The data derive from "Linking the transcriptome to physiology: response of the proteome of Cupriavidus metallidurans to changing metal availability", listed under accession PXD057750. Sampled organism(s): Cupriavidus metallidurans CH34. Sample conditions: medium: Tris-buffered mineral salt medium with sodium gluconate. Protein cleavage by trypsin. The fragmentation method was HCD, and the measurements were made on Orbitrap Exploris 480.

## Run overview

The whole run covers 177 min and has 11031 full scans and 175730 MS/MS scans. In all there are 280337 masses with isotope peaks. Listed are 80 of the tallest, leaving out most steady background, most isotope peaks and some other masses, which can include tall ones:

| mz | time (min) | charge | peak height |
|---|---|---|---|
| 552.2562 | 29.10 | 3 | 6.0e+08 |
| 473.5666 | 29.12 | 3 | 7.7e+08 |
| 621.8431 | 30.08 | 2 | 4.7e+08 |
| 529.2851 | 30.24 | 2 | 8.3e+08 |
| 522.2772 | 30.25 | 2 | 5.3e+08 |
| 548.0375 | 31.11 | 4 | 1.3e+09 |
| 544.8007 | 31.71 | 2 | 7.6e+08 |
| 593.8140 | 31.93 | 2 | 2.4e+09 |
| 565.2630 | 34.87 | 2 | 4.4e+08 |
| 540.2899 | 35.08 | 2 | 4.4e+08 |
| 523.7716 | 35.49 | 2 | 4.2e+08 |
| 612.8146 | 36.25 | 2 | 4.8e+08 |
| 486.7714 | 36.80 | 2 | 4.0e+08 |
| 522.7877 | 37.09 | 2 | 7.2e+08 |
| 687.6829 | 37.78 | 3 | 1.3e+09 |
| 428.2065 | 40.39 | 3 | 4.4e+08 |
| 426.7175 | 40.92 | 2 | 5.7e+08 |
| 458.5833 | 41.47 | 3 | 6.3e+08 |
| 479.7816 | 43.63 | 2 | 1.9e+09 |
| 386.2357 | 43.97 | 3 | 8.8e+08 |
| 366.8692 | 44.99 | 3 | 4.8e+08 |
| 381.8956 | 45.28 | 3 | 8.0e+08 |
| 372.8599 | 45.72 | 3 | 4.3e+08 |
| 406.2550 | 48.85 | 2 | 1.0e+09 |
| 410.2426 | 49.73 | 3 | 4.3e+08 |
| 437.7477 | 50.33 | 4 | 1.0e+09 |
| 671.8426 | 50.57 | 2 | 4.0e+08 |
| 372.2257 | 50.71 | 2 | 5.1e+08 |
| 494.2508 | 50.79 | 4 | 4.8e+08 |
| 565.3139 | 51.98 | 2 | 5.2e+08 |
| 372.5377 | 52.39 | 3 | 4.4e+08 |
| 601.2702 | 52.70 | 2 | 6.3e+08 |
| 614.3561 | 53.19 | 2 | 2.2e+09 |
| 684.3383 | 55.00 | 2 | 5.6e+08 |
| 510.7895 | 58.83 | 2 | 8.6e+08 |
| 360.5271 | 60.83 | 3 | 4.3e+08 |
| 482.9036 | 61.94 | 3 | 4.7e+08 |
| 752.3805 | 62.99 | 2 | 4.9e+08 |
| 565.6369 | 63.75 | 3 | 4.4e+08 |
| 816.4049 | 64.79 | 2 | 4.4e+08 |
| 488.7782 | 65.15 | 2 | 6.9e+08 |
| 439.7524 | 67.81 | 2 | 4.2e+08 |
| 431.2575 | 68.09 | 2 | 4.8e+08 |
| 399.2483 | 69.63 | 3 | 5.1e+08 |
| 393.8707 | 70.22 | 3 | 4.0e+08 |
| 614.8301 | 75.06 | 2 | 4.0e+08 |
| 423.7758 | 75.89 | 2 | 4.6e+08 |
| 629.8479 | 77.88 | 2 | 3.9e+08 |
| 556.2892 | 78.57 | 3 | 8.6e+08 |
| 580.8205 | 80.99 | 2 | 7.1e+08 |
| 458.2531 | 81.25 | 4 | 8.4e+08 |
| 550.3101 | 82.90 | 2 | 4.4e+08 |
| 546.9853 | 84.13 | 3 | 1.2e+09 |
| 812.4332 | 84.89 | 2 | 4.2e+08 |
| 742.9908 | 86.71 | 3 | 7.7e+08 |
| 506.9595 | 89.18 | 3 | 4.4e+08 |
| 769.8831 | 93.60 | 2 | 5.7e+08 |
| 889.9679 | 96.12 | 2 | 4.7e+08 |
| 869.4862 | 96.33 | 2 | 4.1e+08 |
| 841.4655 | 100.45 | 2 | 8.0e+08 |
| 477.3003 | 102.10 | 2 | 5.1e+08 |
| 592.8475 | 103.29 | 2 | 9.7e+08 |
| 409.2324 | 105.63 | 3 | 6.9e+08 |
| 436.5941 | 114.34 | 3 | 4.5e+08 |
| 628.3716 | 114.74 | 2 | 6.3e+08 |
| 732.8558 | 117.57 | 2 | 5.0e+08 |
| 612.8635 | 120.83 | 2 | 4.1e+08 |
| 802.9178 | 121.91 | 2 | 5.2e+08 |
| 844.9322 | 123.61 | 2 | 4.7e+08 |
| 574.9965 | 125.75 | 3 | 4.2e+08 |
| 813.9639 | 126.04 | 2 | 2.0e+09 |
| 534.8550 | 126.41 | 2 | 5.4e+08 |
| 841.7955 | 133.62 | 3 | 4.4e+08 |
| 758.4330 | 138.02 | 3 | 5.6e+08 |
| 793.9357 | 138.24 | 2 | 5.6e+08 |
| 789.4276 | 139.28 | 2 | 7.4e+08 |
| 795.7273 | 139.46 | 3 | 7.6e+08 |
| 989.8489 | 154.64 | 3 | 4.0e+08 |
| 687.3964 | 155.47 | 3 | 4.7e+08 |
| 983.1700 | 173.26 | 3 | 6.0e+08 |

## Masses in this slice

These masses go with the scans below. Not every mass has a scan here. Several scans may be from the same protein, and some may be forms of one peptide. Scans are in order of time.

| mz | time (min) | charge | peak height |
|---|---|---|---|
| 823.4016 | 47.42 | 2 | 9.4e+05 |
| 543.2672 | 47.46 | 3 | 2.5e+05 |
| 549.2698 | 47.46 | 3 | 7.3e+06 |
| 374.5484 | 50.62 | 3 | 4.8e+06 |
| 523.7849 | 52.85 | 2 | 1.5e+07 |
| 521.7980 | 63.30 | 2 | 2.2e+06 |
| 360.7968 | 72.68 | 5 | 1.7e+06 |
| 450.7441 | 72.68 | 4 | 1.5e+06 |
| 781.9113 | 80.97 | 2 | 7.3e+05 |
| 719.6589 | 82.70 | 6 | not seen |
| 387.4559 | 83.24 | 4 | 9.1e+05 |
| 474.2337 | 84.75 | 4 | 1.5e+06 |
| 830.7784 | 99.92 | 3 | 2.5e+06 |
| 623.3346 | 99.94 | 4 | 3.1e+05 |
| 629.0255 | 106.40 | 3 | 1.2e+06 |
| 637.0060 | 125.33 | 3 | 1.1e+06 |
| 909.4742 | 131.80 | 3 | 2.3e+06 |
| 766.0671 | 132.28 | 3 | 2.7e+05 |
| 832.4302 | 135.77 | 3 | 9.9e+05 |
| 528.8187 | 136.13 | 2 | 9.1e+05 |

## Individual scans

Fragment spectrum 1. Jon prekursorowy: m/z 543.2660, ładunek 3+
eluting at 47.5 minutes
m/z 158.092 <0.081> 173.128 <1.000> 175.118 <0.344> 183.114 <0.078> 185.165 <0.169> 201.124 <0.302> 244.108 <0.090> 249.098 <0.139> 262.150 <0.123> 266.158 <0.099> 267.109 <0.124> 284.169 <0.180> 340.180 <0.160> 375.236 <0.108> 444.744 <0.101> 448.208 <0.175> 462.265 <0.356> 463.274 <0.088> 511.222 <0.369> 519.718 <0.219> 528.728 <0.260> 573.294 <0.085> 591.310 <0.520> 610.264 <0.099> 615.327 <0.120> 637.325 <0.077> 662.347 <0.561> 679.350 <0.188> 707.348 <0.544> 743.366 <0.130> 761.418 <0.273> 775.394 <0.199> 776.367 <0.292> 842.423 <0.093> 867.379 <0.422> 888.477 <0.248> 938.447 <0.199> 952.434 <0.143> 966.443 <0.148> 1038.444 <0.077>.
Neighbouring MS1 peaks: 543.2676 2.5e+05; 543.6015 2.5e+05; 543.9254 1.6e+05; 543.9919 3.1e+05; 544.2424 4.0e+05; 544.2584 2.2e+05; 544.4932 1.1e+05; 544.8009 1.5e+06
Best hit: [Glu->pyro-Glu]-EGADRPVC[Carbamidomethyl]VAESISR (likely, 70%)
What each peak is:
158.09	y(1)-17
173.13	int SI-28
175.12	y(1)
183.11	int SI-18
201.12	int SI
262.15	y(2)
375.24	y(3)
462.27	y(4)
511.22	b(5)
573.29	y(5)-18
591.31	y(5)
662.35	y(6)
679.35	a(7)
707.35	b(7)
761.42	y(7)
867.38	b(8)
938.45	a(9)
966.44	b(9)

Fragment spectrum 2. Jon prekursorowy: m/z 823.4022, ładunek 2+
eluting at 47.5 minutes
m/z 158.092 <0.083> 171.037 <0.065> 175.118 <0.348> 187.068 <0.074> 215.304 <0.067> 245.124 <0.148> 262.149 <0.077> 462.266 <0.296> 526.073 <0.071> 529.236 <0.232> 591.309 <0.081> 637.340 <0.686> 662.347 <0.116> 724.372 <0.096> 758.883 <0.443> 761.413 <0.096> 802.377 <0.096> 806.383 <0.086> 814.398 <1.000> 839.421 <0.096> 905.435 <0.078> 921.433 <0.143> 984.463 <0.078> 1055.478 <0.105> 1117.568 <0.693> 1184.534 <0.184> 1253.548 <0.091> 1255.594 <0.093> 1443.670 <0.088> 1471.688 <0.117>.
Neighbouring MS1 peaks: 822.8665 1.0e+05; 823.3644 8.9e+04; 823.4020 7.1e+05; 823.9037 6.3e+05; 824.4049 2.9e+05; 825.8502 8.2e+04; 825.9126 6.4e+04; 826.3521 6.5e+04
Best hit: EGADRPVC[Carbamidomethyl]VAESISR (near certain, 99%)
What each peak is:
158.09	y(1)-17
175.12	y(1)
187.07	b(2)
245.12	y(2)-17
262.15	y(2)
462.27	y(4)
529.24	b(5)
591.31	y(5)
637.34	y(11)(2+)
662.35	y(6)
758.88	y(14)(2+)
761.41	y(7)
814.40	precursor-18(2+)
921.43	y(8)
984.46	b(9)
1055.48	b(10)
1117.57	y(10)
1184.53	b(11)
1253.55	b(12)-18
1471.69	b(14)

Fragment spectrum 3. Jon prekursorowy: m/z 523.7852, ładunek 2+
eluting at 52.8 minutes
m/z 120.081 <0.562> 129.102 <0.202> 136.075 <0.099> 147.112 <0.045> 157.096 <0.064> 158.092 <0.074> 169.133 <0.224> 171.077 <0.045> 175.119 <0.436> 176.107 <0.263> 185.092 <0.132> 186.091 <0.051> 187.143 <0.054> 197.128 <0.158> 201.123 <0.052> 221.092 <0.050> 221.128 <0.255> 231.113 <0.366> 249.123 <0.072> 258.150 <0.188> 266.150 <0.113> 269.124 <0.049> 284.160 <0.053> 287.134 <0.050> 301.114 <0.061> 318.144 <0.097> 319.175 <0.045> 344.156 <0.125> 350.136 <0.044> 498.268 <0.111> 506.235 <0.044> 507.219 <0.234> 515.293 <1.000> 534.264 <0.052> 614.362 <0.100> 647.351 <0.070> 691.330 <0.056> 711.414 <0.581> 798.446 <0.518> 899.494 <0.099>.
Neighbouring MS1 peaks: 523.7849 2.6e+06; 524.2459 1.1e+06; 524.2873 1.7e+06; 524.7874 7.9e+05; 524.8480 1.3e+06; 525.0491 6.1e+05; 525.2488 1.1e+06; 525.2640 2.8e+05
Best hit: FTSPVPVGSR (near certain, 99%)
What each peak is:
120.08	F immonium
129.10	int VG-28
157.10	int VG
158.09	y(1)-17
169.13	int PV-28
175.12	y(1)
185.09	int SP
197.13	int PV
221.13	a(2)
231.11	b(2)-18
249.12	b(2)
258.15	y(5)(2+)
266.15	int SPV-18
284.16	int SPV
318.14	b(3)-18
319.18	y(3)
498.27	y(5)-17
515.29	y(5)
614.36	y(6)
711.41	y(7)
798.45	y(8)
899.49	y(9)

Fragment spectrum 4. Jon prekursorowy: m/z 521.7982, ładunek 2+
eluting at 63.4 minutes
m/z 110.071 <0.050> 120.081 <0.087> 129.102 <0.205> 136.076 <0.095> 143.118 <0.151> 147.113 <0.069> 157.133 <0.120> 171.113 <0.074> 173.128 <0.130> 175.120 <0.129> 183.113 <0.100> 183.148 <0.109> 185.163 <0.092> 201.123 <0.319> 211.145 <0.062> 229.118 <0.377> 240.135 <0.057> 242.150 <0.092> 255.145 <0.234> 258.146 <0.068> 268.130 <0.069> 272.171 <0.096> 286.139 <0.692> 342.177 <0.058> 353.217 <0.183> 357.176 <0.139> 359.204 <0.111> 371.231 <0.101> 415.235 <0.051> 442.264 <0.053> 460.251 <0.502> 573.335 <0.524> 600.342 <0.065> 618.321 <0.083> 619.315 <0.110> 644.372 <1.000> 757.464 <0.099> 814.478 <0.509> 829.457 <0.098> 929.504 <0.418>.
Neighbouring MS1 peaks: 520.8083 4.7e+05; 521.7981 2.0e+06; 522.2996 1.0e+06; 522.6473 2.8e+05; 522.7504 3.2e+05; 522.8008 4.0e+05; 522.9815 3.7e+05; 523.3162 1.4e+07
Best hit: LDGLAITSPR (near certain, 99%)
What each peak is:
143.12	int GL-28
171.11	int GL
175.12	y(1)
201.12	a(2)
229.12	b(2)
242.15	int GLA
255.15	y(2)-17
258.15	a(3)
268.13	b(3)-18
272.17	y(2)
286.14	b(3)
342.18	y(3)-17
357.18	int DGLA
359.20	y(3)
460.25	y(4)
573.34	y(5)
644.37	y(6)
814.48	y(8)
929.50	y(9)

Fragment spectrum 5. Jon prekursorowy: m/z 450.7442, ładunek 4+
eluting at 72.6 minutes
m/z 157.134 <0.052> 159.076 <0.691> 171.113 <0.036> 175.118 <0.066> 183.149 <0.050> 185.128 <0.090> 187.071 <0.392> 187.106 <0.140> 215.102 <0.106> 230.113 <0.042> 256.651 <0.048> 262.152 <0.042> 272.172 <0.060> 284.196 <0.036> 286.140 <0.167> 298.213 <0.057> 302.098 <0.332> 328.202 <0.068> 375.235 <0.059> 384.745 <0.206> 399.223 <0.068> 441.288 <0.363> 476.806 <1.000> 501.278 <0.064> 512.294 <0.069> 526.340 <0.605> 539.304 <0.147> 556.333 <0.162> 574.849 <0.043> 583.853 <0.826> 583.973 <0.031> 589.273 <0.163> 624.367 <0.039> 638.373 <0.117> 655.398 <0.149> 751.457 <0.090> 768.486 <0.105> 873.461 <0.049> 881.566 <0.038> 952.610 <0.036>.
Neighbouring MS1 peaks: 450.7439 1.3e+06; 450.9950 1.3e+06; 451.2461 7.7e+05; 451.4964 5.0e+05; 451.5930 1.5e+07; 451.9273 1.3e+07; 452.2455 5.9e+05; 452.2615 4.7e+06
Best hit: RPGYDPIKDFVHISR (very likely, 90%)
What each peak is:
175.12	y(1)
256.65	y(4)(2+)
262.15	y(2)
286.14	b(5)-18(2+)
375.24	y(3)
501.28	y(8)(2+)
512.29	y(4)
589.27	b(5)
873.46	y(7)

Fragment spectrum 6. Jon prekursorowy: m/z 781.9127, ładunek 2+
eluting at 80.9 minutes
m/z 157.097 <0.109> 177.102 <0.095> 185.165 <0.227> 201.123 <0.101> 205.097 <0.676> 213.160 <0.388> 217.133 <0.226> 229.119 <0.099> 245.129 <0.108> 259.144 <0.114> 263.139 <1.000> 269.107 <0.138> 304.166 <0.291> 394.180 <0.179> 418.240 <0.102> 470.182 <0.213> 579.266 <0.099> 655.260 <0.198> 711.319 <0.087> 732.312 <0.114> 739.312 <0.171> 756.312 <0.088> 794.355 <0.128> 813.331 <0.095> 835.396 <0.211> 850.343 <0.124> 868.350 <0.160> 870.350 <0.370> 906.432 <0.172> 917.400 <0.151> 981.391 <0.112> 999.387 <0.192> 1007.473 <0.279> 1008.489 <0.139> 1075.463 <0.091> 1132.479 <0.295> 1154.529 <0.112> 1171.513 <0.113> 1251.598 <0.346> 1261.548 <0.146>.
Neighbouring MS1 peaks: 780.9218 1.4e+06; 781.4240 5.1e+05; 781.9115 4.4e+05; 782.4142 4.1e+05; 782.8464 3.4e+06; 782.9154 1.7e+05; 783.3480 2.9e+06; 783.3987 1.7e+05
Best hit: LVVPFTAGSASDTAAR (very likely, 90%)
What each peak is:
185.17	a(2)
213.16	b(2)
418.24	y(4)
835.40	y(9)
906.43	y(10)
1007.47	y(11)
1251.60	y(13)

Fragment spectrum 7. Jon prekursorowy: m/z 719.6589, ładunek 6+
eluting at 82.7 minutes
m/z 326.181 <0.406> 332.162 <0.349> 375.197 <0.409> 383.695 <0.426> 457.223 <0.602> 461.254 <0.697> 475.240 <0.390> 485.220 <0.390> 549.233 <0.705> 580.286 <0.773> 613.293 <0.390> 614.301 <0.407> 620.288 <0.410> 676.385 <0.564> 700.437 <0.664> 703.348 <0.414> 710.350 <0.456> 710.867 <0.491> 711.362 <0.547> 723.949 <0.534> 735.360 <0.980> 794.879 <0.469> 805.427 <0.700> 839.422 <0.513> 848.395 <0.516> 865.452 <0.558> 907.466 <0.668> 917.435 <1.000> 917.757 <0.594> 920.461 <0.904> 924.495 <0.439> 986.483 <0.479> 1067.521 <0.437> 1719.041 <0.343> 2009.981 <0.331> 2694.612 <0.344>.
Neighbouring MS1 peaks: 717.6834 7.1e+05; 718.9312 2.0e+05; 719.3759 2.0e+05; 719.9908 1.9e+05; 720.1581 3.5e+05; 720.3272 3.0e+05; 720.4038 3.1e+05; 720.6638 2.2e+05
Best hit: no confident match

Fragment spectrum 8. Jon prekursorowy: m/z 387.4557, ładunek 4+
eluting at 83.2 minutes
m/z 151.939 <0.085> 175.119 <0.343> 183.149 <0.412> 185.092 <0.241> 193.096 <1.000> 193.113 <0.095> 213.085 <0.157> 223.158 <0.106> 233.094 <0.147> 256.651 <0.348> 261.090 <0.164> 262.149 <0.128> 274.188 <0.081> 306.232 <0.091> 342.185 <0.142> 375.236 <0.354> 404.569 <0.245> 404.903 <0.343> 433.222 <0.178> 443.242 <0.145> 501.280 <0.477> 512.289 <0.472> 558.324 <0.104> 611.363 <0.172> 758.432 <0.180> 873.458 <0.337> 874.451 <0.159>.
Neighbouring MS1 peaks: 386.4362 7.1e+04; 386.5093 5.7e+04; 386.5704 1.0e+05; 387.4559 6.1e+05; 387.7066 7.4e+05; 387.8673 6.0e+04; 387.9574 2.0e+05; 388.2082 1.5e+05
Compared with scan 5, this peptide measures about 253.15 Da lighter. Recurring here: that scan's y(1), y(2), y(3), y(4), y(4)(2+), y(7) and y(8)(2+).
Best hit: GYDPIKDFVHISR (near certain, 99%)
What each peak is:
175.12	y(1)
185.09	int DP-28
193.10	a(2)
213.09	int DP
256.65	y(4)(2+)
262.15	y(2)
375.24	y(3)
404.57	y(10)(3+)
404.90	y(10)(3+) isotope
501.28	y(8)(2+)
512.29	y(4)
611.36	y(5)
758.43	y(6)
873.46	y(7)

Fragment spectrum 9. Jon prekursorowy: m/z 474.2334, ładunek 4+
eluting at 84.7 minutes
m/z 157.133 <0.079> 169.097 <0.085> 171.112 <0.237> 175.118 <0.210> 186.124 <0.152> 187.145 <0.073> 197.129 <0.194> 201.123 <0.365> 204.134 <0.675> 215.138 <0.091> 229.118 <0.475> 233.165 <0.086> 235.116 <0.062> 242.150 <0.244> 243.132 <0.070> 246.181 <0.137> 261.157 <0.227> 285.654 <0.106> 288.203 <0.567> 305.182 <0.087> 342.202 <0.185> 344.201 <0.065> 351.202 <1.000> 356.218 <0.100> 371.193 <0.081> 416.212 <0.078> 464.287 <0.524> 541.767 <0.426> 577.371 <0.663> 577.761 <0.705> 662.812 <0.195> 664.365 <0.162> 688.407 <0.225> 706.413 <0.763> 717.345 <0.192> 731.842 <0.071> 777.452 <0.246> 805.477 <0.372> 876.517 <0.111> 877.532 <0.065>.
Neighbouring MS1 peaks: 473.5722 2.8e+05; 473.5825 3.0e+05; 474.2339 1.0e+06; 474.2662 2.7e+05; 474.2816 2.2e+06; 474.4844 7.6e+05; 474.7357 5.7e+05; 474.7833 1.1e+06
Best hit: unknown

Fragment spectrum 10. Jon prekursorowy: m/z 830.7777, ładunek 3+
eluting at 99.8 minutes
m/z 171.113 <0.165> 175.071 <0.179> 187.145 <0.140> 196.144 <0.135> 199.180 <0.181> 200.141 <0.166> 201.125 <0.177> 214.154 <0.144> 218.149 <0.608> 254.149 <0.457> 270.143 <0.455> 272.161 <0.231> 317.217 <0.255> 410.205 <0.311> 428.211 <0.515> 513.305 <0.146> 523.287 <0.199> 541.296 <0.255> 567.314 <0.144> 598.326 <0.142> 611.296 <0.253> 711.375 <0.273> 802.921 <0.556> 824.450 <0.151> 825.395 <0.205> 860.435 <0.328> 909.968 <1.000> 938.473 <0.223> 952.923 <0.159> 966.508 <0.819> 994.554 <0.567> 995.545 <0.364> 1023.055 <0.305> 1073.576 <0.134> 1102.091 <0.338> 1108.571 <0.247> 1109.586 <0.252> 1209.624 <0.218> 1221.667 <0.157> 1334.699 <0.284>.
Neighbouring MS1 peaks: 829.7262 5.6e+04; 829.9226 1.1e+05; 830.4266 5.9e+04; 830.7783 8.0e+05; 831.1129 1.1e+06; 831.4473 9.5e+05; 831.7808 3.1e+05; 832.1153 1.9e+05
Best hit: SSIGTIIVDNRPGAN[Deamidated]GIIGSSYVAK (near certain, 98%)
What each peak is:
171.11	int IG
175.07	b(2)
201.13	y(2)-17
218.15	y(2)
254.15	int IGT-18
270.14	b(3)-18
272.16	int IGT
317.22	y(3)
428.21	b(5)-18
541.30	b(6)-18
567.31	y(5)
802.92	y(16)(2+)
824.45	y(8)
860.44	y(17)(2+)
909.97	y(18)(2+)
966.51	y(19)(2+)
994.55	y(10)
1023.06	y(20)(2+)
1073.58	y(21)(2+)
1102.09	y(22)(2+)
1109.59	y(11)
1334.70	y(14)

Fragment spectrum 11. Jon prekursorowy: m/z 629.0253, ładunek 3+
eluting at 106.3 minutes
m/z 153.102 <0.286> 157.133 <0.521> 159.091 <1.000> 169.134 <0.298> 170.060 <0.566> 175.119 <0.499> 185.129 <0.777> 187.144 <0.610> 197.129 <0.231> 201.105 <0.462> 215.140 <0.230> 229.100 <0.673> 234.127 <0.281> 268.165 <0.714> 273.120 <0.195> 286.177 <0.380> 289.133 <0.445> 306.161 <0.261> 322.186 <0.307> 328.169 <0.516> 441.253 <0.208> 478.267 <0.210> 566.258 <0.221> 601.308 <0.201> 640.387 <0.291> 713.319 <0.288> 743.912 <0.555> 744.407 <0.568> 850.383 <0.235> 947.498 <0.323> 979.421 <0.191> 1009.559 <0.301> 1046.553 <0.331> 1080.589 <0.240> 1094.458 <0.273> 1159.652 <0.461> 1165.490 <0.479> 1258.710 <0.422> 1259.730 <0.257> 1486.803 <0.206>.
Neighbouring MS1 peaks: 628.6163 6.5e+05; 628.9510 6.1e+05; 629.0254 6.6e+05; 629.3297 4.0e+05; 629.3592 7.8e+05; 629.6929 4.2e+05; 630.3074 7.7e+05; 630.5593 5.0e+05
Best hit: IATIPMVLVTRPDAPYK (near certain, 99%)
What each peak is:
157.13	a(2)
185.13	b(2)
268.17	b(3)-18
286.18	b(3)
328.17	int PMV
441.25	int IPMV
478.27	y(4)
743.91	y(13)(2+)
744.41	y(13)(2+) isotope
947.50	y(8)
1046.55	y(9)
1159.65	y(10)
1258.71	y(11)
1486.80	y(13)
Apparently also in the isolation window: WFGNTLADEHFDEFR, 3+, precursor 628.62. Ions: y(1) 175.12, y(2) 322.19, y(4) 566.26, y(6) 850.38, y(8) 1094.46, y(9) 1165.49

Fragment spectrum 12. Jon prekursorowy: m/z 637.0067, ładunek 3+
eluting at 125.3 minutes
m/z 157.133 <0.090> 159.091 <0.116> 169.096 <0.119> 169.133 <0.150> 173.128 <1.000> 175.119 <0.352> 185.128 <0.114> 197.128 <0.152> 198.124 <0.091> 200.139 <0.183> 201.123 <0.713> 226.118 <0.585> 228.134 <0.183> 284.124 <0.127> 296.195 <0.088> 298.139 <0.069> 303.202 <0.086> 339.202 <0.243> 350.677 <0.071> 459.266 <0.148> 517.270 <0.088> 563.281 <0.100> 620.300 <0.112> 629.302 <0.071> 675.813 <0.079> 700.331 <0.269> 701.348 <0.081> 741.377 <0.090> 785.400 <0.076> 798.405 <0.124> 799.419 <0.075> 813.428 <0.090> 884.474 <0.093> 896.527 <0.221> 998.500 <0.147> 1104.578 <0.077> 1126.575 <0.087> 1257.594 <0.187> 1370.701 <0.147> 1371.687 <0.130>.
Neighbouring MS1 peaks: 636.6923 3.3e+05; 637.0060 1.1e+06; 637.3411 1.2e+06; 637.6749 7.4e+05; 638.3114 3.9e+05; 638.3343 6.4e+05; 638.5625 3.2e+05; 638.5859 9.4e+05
Best hit: SLLPQLMQNAIHMEGVK (near certain, 99%)
What each peak is:
157.13	int AI-28
173.13	a(2)
185.13	int AI
198.12	int PQ-28
201.12	b(2)
226.12	int PQ
296.20	b(3)-18
303.20	y(3)
339.20	int LPQ
350.68	y(6)(2+)
563.28	y(5)
620.30	y(11)-18(2+)
629.30	y(11)(2+)
700.33	y(6)
741.38	y(13)-17(2+)
798.41	y(14)(2+)
813.43	y(7)
884.47	y(8)
998.50	y(9)
1126.58	y(10)
1257.59	y(11)
1370.70	y(12)

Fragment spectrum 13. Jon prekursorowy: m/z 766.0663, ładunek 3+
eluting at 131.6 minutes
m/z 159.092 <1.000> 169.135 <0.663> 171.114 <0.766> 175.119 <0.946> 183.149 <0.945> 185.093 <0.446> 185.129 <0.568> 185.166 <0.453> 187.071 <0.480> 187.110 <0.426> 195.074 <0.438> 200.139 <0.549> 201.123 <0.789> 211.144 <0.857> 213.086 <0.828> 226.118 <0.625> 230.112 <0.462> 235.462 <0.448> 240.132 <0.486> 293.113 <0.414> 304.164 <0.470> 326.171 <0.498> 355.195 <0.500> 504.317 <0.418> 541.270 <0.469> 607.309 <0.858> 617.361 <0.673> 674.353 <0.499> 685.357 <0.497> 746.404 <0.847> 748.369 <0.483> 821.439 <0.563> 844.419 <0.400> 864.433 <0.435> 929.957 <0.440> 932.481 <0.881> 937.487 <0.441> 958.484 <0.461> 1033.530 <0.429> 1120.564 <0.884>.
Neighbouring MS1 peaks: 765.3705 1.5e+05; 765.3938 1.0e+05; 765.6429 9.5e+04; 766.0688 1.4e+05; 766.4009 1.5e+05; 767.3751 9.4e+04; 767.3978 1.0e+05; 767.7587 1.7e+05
Best hit: LDPLPN[Deamidated]GLVGAQSTWEVTIER (very likely, 90%)
What each peak is:
159.09	W immonium
175.12	y(1)
201.12	a(2)
304.16	y(2)
326.17	b(3)
617.36	y(5)
746.40	y(6)
821.44	b(8)
932.48	y(7)
1033.53	y(8)
1120.56	y(9)

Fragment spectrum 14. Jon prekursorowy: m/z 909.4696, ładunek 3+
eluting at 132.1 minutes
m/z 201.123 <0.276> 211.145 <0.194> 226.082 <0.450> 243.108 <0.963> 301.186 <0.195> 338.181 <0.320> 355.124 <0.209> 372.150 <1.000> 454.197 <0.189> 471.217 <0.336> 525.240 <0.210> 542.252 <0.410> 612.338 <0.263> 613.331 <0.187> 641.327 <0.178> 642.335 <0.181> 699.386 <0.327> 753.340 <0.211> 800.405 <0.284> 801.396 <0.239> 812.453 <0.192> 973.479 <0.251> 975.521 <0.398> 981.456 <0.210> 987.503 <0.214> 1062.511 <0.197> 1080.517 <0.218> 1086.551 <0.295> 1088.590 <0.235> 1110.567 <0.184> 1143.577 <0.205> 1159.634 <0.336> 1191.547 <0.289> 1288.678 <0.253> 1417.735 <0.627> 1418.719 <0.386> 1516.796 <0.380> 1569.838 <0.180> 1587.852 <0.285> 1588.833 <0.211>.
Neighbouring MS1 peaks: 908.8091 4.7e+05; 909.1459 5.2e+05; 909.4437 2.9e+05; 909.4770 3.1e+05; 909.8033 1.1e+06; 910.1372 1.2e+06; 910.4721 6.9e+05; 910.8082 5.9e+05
Best hit: not identified

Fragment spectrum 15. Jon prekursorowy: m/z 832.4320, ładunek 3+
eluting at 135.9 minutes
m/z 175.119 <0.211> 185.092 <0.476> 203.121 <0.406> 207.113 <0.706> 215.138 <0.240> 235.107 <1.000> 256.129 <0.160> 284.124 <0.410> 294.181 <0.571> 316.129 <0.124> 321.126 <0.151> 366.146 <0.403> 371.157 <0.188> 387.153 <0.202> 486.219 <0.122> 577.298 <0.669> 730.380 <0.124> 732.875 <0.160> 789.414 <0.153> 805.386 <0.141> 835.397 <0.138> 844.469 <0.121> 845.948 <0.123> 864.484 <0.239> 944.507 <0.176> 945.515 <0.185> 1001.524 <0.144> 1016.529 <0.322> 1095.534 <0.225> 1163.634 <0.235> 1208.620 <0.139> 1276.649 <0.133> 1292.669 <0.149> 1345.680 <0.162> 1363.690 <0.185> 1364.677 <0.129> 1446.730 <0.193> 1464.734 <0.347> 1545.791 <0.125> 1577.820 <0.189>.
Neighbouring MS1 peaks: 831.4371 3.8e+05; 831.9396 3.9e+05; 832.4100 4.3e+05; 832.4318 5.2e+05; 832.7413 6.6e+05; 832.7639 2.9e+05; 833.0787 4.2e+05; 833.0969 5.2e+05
Best hit: SPADGYTLLLTSSSTHSGIEALFK (very likely, 90%)
What each peak is:
185.09	b(2)
256.13	b(3)
284.12	int PAD
294.18	y(2)
371.16	b(4)
732.88	y(14)(2+)
789.41	y(15)(2+)
805.39	b(8)
845.95	y(16)(2+)
864.48	y(8)
944.51	y(18)-17(2+)
1276.65	y(12)
1345.68	y(13)-18
1363.69	y(13)
1446.73	y(14)-18
1464.73	y(14)
1577.82	y(15)
Apparently also in the isolation window: YAMVVDDGVVTHLFIEEPGEFK, 3+, precursor 832.41. Ions: b(2) 235.11, b(3) 366.15, y(5) 577.30, y(9) 1095.53, y(10) 1208.62, y(13) 1545.79

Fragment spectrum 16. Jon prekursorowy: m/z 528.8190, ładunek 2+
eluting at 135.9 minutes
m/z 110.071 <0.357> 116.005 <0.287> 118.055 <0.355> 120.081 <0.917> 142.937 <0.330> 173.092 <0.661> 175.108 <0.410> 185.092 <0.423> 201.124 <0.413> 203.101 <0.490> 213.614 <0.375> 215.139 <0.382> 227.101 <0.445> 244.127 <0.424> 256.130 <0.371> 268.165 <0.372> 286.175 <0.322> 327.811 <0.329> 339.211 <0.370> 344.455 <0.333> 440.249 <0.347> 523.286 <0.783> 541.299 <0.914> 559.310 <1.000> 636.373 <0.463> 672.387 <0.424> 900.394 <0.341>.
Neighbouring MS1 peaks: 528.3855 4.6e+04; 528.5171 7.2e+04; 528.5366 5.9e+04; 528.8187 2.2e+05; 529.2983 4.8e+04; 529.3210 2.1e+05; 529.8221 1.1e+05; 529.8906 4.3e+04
Best hit: ATLVQGVRGR (likely, 65%)
What each peak is:
173.09	b(2)
268.17	b(3)-18
286.18	b(3)
672.39	y(6)

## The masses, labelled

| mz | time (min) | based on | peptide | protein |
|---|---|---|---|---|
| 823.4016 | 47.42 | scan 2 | EGADRPVC[Carbamidomethyl]VAESISR | Acyl dehydratase with a MaoC-like domain (Q1LPU3) |
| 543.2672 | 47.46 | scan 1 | [Glu->pyro-Glu]-EGADRPVC[Carbamidomethyl]VAESISR (uncertain) | Acyl dehydratase with a MaoC-like domain (Q1LPU3), if the peptide is right |
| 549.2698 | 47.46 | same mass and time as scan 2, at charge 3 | EGADRPVC[Carbamidomethyl]VAESISR | Acyl dehydratase with a MaoC-like domain (Q1LPU3) |
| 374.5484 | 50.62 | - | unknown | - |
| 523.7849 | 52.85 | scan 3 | FTSPVPVGSR | Acyl dehydratase with a MaoC-like domain (Q1LPU3) |
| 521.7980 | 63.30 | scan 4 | LDGLAITSPR | bug |
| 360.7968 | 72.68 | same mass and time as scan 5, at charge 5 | RPGYDPIKDFVHISR | bug |
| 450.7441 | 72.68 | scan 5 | RPGYDPIKDFVHISR | bug |
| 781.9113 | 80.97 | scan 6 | LVVPFTAGSASDTAAR | bug |
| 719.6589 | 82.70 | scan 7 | unknown | - |
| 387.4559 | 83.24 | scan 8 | GYDPIKDFVHISR | bug |
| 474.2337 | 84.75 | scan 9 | unknown | - |
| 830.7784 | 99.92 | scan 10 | SSIGTIIVDNRPGAN[Deamidated]GIIGSSYVAK | bug |
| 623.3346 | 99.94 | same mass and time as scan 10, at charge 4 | SSIGTIIVDNRPGAN[Deamidated]GIIGSSYVAK | bug |
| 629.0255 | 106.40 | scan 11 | IATIPMVLVTRPDAPYK | bug |
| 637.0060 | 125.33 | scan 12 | SLLPQLMQNAIHMEGVK | Acyl dehydratase with a MaoC-like domain (Q1LPU3) |
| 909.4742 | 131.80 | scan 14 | unknown | - |
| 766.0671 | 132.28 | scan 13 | LDPLPN[Deamidated]GLVGAQSTWEVTIER | Acyl dehydratase with a MaoC-like domain (Q1LPU3) |
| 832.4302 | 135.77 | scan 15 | SPADGYTLLLTSSSTHSGIEALFK | bug |
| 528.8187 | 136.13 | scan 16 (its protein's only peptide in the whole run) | ATLVQGVRGR (uncertain) | Uncharacterized protein (Q1LGT1), if the peptide is right (rests on one peptide) |

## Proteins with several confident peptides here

- Scans 2, 3, 12 and 13: 4 peptides of Acyl dehydratase with a MaoC-like domain (Rmet_0947, Q1LPU3). These scans cover residues 69-85, 97-106 and 119-154 of its 157 residues. Scan 1 may belong here too.
- Scans 4, 5, 6, 8, 10, 11 and 15: 7 peptides of Extra-cytoplasmic solute receptor protein (bug, Q1LFI6). These scans cover residues 32-47, 55-135 and 212-221 of its 317 residues.